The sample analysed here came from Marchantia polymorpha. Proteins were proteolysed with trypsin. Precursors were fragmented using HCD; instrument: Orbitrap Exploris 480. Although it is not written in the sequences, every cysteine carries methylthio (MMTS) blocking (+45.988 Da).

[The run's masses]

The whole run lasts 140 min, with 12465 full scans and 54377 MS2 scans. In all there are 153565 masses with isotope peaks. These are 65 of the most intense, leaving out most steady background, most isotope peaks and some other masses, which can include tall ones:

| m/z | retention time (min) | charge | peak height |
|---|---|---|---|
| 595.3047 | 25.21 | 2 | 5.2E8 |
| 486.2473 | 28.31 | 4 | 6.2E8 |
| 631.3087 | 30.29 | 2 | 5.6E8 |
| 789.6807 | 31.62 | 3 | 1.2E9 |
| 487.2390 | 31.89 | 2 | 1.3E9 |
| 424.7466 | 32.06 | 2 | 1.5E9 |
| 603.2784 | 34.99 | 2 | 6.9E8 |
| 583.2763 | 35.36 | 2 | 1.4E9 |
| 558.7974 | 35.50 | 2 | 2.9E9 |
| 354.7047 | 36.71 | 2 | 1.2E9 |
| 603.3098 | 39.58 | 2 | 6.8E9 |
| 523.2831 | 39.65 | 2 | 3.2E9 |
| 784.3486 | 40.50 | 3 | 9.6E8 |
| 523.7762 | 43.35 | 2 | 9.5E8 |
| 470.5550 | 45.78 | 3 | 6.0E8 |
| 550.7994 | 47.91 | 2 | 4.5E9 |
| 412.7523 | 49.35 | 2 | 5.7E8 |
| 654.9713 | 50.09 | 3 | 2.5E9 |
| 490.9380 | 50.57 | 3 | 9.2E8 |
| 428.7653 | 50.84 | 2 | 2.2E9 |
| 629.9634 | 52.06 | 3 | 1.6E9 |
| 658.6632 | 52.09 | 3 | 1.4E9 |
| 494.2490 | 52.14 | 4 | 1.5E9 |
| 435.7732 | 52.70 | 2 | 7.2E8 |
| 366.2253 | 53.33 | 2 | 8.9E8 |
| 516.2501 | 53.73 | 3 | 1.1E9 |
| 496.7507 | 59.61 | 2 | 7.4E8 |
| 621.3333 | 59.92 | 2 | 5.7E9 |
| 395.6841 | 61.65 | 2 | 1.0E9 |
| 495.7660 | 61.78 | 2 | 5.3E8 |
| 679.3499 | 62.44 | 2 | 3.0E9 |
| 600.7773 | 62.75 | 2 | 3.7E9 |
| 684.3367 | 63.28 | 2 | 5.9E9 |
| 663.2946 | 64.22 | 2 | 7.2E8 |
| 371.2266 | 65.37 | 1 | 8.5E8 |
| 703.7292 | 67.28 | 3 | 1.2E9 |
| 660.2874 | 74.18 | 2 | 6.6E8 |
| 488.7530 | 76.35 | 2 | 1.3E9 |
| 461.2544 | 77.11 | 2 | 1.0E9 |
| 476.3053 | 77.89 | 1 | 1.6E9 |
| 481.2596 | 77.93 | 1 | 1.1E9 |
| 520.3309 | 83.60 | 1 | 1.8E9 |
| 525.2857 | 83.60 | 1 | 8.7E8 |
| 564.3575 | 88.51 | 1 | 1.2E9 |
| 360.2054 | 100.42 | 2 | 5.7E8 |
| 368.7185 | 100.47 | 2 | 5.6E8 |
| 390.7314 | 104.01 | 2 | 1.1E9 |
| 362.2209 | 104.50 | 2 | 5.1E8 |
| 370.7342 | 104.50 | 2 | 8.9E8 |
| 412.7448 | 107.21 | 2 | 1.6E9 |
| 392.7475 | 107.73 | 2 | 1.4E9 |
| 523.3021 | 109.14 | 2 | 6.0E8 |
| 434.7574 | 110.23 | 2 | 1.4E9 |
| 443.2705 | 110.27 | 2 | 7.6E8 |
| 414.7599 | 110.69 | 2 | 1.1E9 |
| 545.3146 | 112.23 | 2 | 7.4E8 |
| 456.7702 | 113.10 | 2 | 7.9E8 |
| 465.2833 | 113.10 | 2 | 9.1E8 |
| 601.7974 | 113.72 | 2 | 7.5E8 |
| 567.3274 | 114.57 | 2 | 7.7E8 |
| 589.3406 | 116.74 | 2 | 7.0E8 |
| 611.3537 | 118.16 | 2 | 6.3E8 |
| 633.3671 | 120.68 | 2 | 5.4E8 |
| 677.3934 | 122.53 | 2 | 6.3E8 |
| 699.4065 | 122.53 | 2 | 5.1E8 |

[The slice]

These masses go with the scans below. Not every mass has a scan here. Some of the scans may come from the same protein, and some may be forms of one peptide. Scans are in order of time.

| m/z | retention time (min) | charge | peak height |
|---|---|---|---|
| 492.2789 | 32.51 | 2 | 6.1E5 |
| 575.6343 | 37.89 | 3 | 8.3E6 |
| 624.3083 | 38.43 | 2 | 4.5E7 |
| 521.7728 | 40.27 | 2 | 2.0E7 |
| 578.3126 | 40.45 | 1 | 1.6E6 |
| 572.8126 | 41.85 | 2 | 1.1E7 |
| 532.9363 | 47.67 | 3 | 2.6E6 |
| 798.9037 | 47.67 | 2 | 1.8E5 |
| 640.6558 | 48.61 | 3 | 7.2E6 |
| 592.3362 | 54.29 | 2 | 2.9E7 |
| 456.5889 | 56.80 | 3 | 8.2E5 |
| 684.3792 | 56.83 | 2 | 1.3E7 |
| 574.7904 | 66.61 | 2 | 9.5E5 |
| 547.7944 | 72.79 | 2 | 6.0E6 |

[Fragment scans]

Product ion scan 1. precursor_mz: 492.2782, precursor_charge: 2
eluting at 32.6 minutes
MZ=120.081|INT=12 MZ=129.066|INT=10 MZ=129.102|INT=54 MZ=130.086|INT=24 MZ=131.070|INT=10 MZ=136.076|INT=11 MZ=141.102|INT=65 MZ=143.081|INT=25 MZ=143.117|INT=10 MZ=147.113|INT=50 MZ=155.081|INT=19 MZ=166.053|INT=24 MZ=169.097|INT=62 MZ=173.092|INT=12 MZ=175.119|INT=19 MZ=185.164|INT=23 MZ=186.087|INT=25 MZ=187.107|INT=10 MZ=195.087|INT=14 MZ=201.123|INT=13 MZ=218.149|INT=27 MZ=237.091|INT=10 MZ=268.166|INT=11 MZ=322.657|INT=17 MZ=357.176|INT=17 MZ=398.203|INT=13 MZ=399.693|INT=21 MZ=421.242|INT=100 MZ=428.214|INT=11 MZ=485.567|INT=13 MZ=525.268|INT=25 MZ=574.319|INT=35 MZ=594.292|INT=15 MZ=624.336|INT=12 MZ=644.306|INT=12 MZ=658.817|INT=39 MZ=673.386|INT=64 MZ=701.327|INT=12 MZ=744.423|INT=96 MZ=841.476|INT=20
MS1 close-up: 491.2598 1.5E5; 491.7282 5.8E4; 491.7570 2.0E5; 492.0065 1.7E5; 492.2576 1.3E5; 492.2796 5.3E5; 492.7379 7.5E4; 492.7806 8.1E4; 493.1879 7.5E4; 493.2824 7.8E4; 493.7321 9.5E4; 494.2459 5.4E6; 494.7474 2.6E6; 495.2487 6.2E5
First choice: AAPAVEQVAK, almost certain
Source protein: Uncharacterized protein (AXG93_2167s1190, A0A176W438)
Peak identities:
- 129.102: y1-H2O
- 130.086: y1-NH3
- 141.102: int. AP-CO
- 143.081: b2
- 147.113: y1
- 169.097: int. AP
- 201.123: y2-NH3
- 218.149: y2
- 268.166: int. PAV
- 357.176: int. VEQ
- 421.242: y8++
- 428.214: int. AVEQ
- 525.268: int. PAVEQ
- 574.319: y5
- 624.336: int. PAVEQV
- 673.386: y6
- 744.423: y7
- 841.476: y8

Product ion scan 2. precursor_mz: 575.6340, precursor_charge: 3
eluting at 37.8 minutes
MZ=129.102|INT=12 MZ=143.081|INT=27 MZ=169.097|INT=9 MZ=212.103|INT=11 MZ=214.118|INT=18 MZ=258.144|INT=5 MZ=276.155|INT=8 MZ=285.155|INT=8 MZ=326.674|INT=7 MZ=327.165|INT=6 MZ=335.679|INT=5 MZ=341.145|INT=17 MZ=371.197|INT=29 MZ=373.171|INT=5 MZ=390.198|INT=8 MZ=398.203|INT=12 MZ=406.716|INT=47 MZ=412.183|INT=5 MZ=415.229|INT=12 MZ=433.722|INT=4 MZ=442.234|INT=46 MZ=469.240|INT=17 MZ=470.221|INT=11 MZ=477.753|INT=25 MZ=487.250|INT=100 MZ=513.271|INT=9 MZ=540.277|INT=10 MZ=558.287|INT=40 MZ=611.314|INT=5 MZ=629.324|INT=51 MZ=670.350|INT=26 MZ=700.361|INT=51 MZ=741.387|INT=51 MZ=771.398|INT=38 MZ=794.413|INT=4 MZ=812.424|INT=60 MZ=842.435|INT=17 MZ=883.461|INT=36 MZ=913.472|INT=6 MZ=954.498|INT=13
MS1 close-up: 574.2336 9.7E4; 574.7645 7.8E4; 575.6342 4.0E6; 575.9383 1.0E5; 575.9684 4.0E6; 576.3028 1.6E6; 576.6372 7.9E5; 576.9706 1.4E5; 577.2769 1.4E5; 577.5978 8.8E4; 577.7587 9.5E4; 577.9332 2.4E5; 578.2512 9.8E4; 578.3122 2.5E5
First choice: KSQAPSAAAAAAAAAPNEK, almost certain
Source protein: Uncharacterized protein (AXG93_2167s1190, A0A176W438)
Peak identities:
- 129.102: y1-H2O
- 143.081: int. AA
- 169.097: int. AP
- 212.103: int. PN
- 214.118: int. AAA
- 258.144: y2-H2O
- 276.155: y2
- 285.155: int. AAAA
- 326.674: b7-H2O++
- 327.165: b3-NH3
- 335.679: b7++
- 341.145: int. PNE
- 371.197: b8++
- 373.171: y3-NH3
- 390.198: y3
- 398.203: b4-NH3
- 406.716: b9++
- 412.183: int. APNE
- 415.229: b4
- 433.722: b10-NH3++
- 442.234: b10++
- 469.240: y4-H2O
- 470.221: y4-NH3
- 477.753: b11++
- 487.250: y4
- 513.271: b12++
- 540.277: y5-H2O
- 558.287: y5
- 611.314: y6-H2O
- 629.324: y6
- 670.350: b7
- 700.361: y7
- 741.387: b8
- 771.398: y8
- 794.413: b9-H2O
- 812.424: b9
- 842.435: y9
- 883.461: b10
- 913.472: y10
- 954.498: b11

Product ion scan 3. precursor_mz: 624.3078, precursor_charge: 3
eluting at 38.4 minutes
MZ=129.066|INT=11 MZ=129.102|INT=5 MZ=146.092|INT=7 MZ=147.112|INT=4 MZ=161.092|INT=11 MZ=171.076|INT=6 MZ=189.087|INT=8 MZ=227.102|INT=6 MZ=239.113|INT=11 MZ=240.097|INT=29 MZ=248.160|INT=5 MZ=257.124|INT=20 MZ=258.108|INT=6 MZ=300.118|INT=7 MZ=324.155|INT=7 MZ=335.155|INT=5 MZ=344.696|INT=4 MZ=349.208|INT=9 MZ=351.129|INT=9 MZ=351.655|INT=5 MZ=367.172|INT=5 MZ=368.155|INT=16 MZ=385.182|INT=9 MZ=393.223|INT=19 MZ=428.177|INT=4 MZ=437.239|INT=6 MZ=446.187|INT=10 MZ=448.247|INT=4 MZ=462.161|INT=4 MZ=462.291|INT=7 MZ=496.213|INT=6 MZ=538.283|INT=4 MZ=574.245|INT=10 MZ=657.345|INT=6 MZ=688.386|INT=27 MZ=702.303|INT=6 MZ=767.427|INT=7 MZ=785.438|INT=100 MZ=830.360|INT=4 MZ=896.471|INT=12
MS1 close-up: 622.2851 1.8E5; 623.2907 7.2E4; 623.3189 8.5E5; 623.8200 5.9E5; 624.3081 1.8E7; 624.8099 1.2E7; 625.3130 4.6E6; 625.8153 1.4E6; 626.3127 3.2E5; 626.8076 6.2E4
First choice: TSEQQQQQQPPEITTK, almost certain
Source protein: Uncharacterized protein (AXG93_2167s1190, A0A176W438)
Peak identities:
- 129.102: y1-H2O
- 147.112: y1
- 161.092: a2
- 171.076: b2-H2O
- 189.087: b2
- 227.102: int. PE
- 240.097: int. EQ-H2O
- 248.160: y2
- 257.124: int. QQ
- 258.108: int. EQ
- 300.118: b3-H2O
- 324.155: int. PPE
- 344.696: y6++
- 349.208: y3
- 385.182: int. QQQ
- 393.223: y7++
- 428.177: b4-H2O
- 437.239: int. PPEI
- 446.187: b4
- 448.247: y8-H2O++
- 462.291: y4
- 538.283: int. PPEIT
- 574.245: b5
- 688.386: y6
- 702.303: b6
- 767.427: y7-H2O
- 785.438: y7
- 830.360: b7
- 896.471: y8-NH3

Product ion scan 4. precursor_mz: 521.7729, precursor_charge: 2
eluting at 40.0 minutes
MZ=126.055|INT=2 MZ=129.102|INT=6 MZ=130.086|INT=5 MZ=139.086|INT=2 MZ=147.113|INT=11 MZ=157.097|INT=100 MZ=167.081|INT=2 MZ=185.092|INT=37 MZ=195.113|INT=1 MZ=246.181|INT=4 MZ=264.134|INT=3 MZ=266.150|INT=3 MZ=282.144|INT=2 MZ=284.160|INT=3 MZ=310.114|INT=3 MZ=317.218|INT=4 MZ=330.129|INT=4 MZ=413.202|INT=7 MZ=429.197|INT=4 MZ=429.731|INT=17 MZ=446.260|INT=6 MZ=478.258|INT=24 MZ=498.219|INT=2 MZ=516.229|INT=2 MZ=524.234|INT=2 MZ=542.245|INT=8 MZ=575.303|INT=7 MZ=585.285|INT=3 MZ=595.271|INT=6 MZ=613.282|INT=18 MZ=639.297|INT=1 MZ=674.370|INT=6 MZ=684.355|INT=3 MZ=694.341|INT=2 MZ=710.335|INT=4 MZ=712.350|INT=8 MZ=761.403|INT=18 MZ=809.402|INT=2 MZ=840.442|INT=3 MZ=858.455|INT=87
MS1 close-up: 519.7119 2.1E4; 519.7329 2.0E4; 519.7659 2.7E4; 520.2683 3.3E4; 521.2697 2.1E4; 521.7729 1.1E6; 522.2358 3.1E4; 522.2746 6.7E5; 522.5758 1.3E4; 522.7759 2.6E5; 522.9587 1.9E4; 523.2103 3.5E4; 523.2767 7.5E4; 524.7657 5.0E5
First choice: SPPSVEEAVK, almost certain
Source protein: Uncharacterized protein (AXG93_2167s1190, A0A176W438)
Peak identities:
- 129.102: y1-H2O
- 130.086: y1-NH3
- 147.113: y1
- 157.097: a2
- 167.081: b2-H2O
- 185.092: b2
- 195.113: int. PP
- 246.181: y2
- 264.134: b3-H2O
- 266.150: int. PSV-H2O
- 282.144: b3
- 284.160: int. PSV
- 317.218: y3
- 330.129: int. EEA
- 413.202: int. PSVE
- 429.197: int. VEEA
- 429.731: y8++
- 446.260: y4
- 478.258: y9++
- 542.245: int. PSVEE
- 575.303: y5
- 613.282: int. PSVEEA
- 639.297: int. PPSVEE
- 674.370: y6
- 761.403: y7
- 840.442: y8-H2O
- 858.455: y8

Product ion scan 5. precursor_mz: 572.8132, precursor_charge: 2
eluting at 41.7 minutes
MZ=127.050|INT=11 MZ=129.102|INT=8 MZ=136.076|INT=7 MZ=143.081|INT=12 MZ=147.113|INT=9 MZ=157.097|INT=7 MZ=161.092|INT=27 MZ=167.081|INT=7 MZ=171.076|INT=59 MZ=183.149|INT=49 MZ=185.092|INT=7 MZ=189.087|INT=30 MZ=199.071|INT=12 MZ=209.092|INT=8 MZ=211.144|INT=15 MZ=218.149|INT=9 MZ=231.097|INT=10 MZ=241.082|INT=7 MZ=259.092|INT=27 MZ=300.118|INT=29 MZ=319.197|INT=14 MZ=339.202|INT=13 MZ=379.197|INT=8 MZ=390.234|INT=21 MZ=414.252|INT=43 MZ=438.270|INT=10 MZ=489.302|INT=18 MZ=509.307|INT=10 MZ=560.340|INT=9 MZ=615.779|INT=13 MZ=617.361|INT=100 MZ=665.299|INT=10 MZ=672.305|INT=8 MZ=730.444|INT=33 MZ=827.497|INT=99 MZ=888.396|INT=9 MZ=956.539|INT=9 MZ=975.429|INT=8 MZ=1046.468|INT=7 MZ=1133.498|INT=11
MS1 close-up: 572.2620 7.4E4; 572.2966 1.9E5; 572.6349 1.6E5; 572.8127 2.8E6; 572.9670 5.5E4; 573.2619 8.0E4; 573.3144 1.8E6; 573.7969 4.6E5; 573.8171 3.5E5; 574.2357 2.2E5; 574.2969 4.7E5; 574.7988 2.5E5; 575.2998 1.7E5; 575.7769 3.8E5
First choice: TSEPIGAVATAK, almost certain
Source protein: Uncharacterized protein (AXG93_2167s1190, A0A176W438)
Peak identities:
- 129.102: y1-H2O
- 147.113: y1
- 161.092: a2
- 171.076: b2-H2O
- 183.149: int. PI-CO
- 189.087: b2
- 211.144: int. PI
- 218.149: y2
- 300.118: b3-H2O
- 319.197: y3
- 339.202: int. PIGA
- 390.234: y4
- 414.252: y9++
- 438.270: int. PIGAV
- 489.302: y5
- 509.307: int. PIGAVA
- 560.340: y6
- 617.361: y7
- 730.444: y8
- 827.497: y9
- 956.539: y10

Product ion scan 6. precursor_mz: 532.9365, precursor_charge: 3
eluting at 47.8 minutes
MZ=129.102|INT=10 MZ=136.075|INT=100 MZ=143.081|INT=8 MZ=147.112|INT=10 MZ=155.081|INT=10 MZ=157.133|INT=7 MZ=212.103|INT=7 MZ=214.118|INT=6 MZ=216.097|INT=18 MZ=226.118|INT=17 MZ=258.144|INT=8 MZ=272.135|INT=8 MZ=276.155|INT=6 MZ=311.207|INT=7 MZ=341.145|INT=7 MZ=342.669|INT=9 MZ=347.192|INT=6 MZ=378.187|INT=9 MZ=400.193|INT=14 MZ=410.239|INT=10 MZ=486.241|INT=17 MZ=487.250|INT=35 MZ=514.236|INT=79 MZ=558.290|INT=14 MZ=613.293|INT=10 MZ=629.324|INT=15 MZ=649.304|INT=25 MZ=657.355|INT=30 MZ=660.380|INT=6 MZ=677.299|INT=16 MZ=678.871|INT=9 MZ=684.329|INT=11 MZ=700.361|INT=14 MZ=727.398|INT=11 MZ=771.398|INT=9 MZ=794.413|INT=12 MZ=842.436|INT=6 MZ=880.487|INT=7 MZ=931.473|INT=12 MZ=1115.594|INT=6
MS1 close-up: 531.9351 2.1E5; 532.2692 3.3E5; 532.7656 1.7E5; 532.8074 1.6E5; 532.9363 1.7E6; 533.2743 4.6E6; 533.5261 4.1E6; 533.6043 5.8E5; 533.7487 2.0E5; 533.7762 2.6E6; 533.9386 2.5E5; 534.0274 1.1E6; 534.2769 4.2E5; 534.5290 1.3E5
Against scan 2, this peptide measures about 128.09 Da lighter. Recurring here: scan 2's y2, y4, y5, y6, y7, y8 and y9. Shifted by that mass: that scan's b8 to 613.293 (b7 here), b9 to 684.329 (b8 here).
First choice: SQAPSAAAAAAAAAPNEK, almost certain
Source protein: Uncharacterized protein (AXG93_2167s1190, A0A176W438)
Peak identities:
- 129.102: y1-H2O
- 147.112: y1
- 214.118: int. AAA
- 216.097: b2
- 258.144: y2-H2O
- 276.155: y2
- 341.145: int. PNE
- 487.250: y4
- 558.290: y5
- 613.293: b7
- 629.324: y6
- 684.329: b8
- 700.361: y7
- 771.398: y8
- 842.436: y9
Probably co-isolated: RDQNYPGAIAIHHPNVAEK (4+, m/z 533.28): b2 272.135, y3 347.192, b3 400.193, b4 514.236, y6 657.355, b5 677.299, y7 794.413, y8 931.473, y10 1115.594

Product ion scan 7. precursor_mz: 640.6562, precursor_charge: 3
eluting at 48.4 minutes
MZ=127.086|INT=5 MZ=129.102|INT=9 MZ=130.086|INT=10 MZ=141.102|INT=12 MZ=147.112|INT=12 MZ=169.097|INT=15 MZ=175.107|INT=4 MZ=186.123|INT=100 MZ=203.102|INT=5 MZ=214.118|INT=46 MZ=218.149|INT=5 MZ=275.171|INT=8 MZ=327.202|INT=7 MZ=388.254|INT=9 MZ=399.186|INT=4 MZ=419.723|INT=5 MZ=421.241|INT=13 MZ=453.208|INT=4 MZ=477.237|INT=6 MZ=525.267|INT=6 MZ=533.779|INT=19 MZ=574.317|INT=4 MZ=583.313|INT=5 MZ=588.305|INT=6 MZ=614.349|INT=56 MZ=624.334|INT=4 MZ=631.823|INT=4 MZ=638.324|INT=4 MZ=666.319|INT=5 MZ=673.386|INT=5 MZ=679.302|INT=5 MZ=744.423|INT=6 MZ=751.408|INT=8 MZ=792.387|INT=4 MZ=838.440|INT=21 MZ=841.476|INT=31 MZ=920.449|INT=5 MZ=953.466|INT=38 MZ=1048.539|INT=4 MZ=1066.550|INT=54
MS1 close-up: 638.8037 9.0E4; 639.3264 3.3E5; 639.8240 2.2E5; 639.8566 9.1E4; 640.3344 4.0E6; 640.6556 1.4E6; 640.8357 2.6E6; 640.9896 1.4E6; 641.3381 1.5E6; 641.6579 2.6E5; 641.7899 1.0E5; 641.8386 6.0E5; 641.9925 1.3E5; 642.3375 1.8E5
Relative to scan 1, this peptide measures about 936.40 Da heavier. The peaks in common include scan 1's y1, y2, y5, y6, y7, y8 and y8++.
First choice: TTTTTTSENAAPAVEQVAK, highly likely
Source protein: Uncharacterized protein (AXG93_2167s1190, A0A176W438)
Peak identities:
- 129.102: y1-H2O
- 130.086: y1-NH3
- 147.112: y1
- 175.107: a2
- 203.102: b2
- 218.149: y2
- 421.241: y8++
- 574.317: y5
- 673.386: y6
- 744.423: y7
- 841.476: y8
Probably co-isolated: NVLDSHPELGAK (2+, m/z 640.33): b2 214.118, y3 275.171, b3 327.202, y4 388.254, y6 614.349, b6 666.319, y7 751.408, y8 838.440, y9 953.466, y10 1066.550

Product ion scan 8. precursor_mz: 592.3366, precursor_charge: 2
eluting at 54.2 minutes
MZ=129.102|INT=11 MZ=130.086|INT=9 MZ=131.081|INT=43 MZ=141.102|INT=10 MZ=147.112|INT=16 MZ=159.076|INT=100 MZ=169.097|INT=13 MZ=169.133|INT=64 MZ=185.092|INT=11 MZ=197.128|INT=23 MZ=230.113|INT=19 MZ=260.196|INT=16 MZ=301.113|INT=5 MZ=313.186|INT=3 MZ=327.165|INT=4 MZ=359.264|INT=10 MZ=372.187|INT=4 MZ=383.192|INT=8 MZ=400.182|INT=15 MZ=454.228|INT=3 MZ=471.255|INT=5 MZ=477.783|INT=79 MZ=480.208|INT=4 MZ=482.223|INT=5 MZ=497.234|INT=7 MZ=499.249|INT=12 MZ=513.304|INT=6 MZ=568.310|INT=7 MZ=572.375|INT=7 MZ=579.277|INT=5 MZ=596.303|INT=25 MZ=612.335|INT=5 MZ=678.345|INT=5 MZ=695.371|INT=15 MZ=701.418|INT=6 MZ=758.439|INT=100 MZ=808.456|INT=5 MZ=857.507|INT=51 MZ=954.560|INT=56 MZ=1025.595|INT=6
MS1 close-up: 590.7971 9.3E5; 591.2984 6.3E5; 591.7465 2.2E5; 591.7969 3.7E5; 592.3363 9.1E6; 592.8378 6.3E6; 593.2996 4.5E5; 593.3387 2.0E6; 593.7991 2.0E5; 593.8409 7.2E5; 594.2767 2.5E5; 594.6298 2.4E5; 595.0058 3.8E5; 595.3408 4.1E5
First choice: SAAPVGENVVLK, almost certain
Source protein: Uncharacterized protein (AXG93_2167s1190, A0A176W438)
Peak identities:
- 129.102: y1-H2O
- 130.086: y1-NH3
- 131.081: a2
- 141.102: int. AP-CO
- 147.112: y1
- 159.076: b2
- 169.097: int. AP
- 169.133: int. PV-CO
- 197.128: int. PV
- 230.113: b3
- 260.196: y2
- 301.113: int. GEN
- 313.186: int. NVV
- 327.165: b4
- 359.264: y3
- 383.192: int. PVGE
- 400.182: int. VGEN
- 477.783: y9++
- 497.234: int. PVGEN
- 513.304: y10++
- 572.375: y5
- 596.303: int. PVGENV
- 701.418: y6
- 758.439: y7
- 857.507: y8
- 954.560: y9
- 1025.595: y10

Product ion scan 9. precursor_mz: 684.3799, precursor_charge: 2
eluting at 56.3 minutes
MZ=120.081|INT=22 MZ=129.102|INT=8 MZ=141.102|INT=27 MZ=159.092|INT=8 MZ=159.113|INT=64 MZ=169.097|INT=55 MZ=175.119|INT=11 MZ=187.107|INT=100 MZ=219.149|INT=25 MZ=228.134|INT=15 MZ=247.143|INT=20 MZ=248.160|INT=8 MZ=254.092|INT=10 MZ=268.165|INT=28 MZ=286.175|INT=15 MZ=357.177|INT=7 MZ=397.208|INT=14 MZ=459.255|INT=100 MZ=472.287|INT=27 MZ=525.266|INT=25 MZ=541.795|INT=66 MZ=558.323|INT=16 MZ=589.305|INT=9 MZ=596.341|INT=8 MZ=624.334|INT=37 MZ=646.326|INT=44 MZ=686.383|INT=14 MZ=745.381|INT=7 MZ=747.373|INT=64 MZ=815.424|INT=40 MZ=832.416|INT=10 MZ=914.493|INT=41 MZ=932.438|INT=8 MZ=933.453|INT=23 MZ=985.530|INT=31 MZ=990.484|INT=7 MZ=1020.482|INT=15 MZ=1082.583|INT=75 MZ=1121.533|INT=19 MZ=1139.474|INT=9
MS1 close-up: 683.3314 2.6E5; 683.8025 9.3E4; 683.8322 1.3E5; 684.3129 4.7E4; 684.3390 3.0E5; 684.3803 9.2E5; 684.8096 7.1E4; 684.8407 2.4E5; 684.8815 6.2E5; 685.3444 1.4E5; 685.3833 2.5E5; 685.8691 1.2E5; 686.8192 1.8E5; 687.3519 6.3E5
First choice: SVVPAVEQVPNTK, almost certain
Source protein: Uncharacterized protein (AXG93_2167s1190, A0A176W438)
Peak identities:
- 129.102: y1-H2O
- 159.113: a2
- 169.097: b2-H2O
- 187.107: b2
- 228.134: int. QV
- 248.160: y2
- 268.165: b3-H2O
- 286.175: b3
- 357.177: int. VEQ
- 397.208: int. PAVE
- 459.255: y4
- 525.266: int. PAVEQ
- 541.795: y10++
- 558.323: y5
- 624.334: int. PAVEQV
- 686.383: y6
- 815.424: y7
- 914.493: y8
- 985.530: y9
- 1082.583: y10

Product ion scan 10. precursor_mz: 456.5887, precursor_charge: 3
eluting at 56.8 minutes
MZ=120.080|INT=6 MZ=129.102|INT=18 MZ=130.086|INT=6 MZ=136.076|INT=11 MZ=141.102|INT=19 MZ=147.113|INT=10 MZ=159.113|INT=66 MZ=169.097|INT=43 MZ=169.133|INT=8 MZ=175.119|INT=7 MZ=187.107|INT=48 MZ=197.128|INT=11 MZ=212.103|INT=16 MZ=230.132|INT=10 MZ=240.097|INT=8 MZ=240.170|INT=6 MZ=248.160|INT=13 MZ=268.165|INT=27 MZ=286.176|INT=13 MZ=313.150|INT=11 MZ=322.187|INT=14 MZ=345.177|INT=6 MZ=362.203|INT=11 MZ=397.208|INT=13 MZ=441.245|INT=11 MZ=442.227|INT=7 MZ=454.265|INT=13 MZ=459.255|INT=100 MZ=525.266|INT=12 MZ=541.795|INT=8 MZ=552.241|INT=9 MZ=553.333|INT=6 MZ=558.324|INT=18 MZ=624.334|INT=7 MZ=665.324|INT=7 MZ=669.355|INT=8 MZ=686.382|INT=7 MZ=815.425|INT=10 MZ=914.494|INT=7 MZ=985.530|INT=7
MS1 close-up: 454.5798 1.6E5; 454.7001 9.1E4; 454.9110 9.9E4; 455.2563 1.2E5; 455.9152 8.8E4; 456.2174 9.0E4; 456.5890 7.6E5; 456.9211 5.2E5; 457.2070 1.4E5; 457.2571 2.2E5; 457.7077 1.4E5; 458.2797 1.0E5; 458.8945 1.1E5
The same neutral mass as scan 9, in a different charge state. Shared peaks include scan 9's y2, y4, y5, y6, y7, y8, y9 and y10++.
First choice: SVVPAVEQVPNTK, almost certain
Source protein: Uncharacterized protein (AXG93_2167s1190, A0A176W438)
Peak identities:
- 129.102: y1-H2O
- 130.086: y1-NH3
- 147.113: y1
- 159.113: a2
- 169.097: b2-H2O
- 169.133: int. VP-CO
- 187.107: b2
- 197.128: int. VP
- 212.103: int. PN
- 230.132: y4++
- 248.160: y2
- 268.165: b3-H2O
- 286.176: b3
- 313.150: int. PNT
- 345.177: y3-NH3
- 362.203: y3
- 397.208: int. PAVE
- 441.245: y4-H2O
- 442.227: y4-NH3
- 454.265: b5
- 459.255: y4
- 525.266: int. PAVEQ
- 541.795: y10++
- 553.333: b6
- 558.324: y5
- 624.334: int. PAVEQV
- 669.355: y6-NH3
- 686.382: y6
- 815.425: y7
- 914.494: y8
- 985.530: y9

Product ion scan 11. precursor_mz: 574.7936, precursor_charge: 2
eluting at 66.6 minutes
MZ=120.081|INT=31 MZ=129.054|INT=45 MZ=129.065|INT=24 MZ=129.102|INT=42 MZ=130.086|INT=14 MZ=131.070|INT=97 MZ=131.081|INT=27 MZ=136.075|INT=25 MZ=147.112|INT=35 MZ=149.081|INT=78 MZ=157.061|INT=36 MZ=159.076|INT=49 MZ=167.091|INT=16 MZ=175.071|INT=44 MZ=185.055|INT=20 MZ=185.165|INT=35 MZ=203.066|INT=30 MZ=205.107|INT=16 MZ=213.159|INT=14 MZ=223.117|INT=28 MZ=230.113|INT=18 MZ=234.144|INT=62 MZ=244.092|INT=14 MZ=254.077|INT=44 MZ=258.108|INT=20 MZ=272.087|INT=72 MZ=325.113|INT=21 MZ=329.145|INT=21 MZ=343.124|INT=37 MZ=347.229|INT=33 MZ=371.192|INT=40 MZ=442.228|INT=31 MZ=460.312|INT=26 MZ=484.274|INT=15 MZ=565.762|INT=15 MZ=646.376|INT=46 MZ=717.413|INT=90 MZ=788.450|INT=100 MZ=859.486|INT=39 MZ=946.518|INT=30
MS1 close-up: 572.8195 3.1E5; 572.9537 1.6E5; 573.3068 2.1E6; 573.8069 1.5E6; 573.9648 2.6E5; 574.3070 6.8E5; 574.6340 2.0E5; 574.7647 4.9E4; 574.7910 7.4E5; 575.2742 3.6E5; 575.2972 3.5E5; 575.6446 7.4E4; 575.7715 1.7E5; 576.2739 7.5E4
First choice: N[+0.9840]SSAAAADLISK, almost certain
Source protein: Uncharacterized protein (AXG93_2167s1190, A0A176W438)
Peak identities:
- 129.102: y1-H2O
- 130.086: y1-NH3
- 131.081: int. SA-CO
- 147.112: y1
- 159.076: int. SA
- 175.071: a2
- 185.055: b2-H2O
- 203.066: b2
- 230.113: int. SAA
- 234.144: y2
- 258.108: int. AAD
- 272.087: b3-H2O
- 329.145: int. AAAD
- 343.124: b4-H2O
- 347.229: y3
- 371.192: int. AADL
- 460.312: y4
- 646.376: y6
- 717.413: y7
- 788.450: y8
- 859.486: y9
- 946.518: y10

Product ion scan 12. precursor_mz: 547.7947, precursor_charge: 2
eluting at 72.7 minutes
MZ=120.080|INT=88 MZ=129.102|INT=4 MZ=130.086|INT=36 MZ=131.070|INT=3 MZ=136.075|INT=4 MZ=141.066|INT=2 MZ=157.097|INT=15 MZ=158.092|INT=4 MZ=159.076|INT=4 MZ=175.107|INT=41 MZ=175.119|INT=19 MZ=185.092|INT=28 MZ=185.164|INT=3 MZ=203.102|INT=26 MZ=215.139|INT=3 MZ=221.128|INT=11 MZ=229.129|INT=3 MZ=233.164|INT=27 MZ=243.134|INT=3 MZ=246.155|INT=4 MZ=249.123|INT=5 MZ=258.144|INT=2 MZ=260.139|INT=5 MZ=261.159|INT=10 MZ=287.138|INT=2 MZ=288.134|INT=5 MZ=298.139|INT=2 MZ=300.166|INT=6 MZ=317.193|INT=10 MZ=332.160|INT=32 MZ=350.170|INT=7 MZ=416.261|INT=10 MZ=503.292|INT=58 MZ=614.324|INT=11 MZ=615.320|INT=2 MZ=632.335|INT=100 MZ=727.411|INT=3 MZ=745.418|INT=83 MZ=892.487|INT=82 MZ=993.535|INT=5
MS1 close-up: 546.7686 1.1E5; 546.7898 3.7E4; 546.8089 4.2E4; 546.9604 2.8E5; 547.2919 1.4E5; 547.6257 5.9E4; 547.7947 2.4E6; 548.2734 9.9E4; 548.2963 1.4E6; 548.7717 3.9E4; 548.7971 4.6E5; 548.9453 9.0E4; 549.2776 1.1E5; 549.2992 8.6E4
First choice: TTFLESVAAR, almost certain
Source protein: Uncharacterized protein (AXG93_2167s1190, A0A176W438)
Peak identities:
- 120.080: imm F
- 158.092: y1-NH3
- 175.107: a2
- 175.119: y1
- 185.092: b2-H2O
- 203.102: b2
- 215.139: int. LE-CO
- 221.128: int. TF-CO
- 229.129: y2-NH3
- 233.164: int. FL-CO
- 243.134: int. LE
- 246.155: y2
- 249.123: int. TF
- 258.144: int. SVA
- 261.159: int. FL
- 300.166: y3-NH3
- 317.193: y3
- 332.160: b3-H2O
- 350.170: b3
- 416.261: y4
- 503.292: y5
- 614.324: y6-H2O
- 632.335: y6
- 727.411: y7-H2O
- 745.418: y7
- 892.487: y8
- 993.535: y9

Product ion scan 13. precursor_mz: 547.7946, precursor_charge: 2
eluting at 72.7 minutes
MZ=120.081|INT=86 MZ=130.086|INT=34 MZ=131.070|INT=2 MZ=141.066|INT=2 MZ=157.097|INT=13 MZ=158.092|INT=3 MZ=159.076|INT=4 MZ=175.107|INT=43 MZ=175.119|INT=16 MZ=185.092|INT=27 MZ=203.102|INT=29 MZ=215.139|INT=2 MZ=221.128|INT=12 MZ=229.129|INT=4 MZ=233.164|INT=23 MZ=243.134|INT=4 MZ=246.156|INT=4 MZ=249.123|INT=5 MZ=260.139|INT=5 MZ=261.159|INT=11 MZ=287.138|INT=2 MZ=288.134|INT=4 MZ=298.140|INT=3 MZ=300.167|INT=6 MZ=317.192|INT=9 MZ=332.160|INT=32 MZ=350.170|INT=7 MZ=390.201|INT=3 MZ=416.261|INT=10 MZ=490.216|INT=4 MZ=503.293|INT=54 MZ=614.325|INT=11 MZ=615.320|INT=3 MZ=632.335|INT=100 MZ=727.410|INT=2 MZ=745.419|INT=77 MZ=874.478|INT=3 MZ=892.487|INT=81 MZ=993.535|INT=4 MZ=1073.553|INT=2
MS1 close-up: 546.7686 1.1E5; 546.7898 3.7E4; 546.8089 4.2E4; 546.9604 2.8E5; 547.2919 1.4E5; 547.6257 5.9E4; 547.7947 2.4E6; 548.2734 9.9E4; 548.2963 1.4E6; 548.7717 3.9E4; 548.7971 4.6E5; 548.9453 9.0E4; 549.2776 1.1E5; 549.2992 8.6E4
The same precursor as scan 12 and at about the same time. The peaks in common include scan 12's y2, y3, y4, y5, y6, y7, y8 and y9.
First choice: TTFLESVAAR, almost certain
Source protein: Uncharacterized protein (AXG93_2167s1190, A0A176W438)
Peak identities:
- 120.081: imm F
- 158.092: y1-NH3
- 175.107: a2
- 175.119: y1
- 185.092: b2-H2O
- 203.102: b2
- 215.139: int. LE-CO
- 221.128: int. TF-CO
- 229.129: y2-NH3
- 233.164: int. FL-CO
- 243.134: int. LE
- 246.156: y2
- 249.123: int. TF
- 261.159: int. FL
- 300.167: y3-NH3
- 317.192: y3
- 332.160: b3-H2O
- 350.170: b3
- 390.201: int. FLE
- 416.261: y4
- 503.293: y5
- 614.325: y6-H2O
- 632.335: y6
- 727.410: y7-H2O
- 745.419: y7
- 874.478: y8-H2O
- 892.487: y8
- 993.535: y9

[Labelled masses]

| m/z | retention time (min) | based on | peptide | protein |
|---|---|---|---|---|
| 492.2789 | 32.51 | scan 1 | AAPAVEQVAK | Uncharacterized protein (A0A176W438) |
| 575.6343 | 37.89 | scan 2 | KSQAPSAAAAAAAAAPNEK | Uncharacterized protein (A0A176W438) |
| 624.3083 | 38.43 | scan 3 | TSEQQQQQQPPEITTK | Uncharacterized protein (A0A176W438) |
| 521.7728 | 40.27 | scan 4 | SPPSVEEAVK | Uncharacterized protein (A0A176W438) |
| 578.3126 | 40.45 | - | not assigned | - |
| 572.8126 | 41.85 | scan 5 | TSEPIGAVATAK | Uncharacterized protein (A0A176W438) |
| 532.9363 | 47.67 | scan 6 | SQAPSAAAAAAAAAPNEK | Uncharacterized protein (A0A176W438) |
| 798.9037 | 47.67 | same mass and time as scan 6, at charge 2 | SQAPSAAAAAAAAAPNEK | Uncharacterized protein (A0A176W438) |
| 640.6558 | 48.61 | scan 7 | TTTTTTSENAAPAVEQVAK | Uncharacterized protein (A0A176W438) |
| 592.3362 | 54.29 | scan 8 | SAAPVGENVVLK | Uncharacterized protein (A0A176W438) |
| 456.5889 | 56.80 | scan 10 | SVVPAVEQVPNTK | Uncharacterized protein (A0A176W438) |
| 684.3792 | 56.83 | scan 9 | SVVPAVEQVPNTK | Uncharacterized protein (A0A176W438) |
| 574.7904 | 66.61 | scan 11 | N[+0.9840]SSAAAADLISK | Uncharacterized protein (A0A176W438) |
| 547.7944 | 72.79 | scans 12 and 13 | TTFLESVAAR | Uncharacterized protein (A0A176W438) |

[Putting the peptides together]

- Scans 1, 2, 3, 4, 5, 6, 7, 8, 9, 10, 11, 12 and 13: 11 peptides of Uncharacterized protein (AXG93_2167s1190, A0A176W438). These scans cover residues 93-193 and 434-455 of its 502 residues.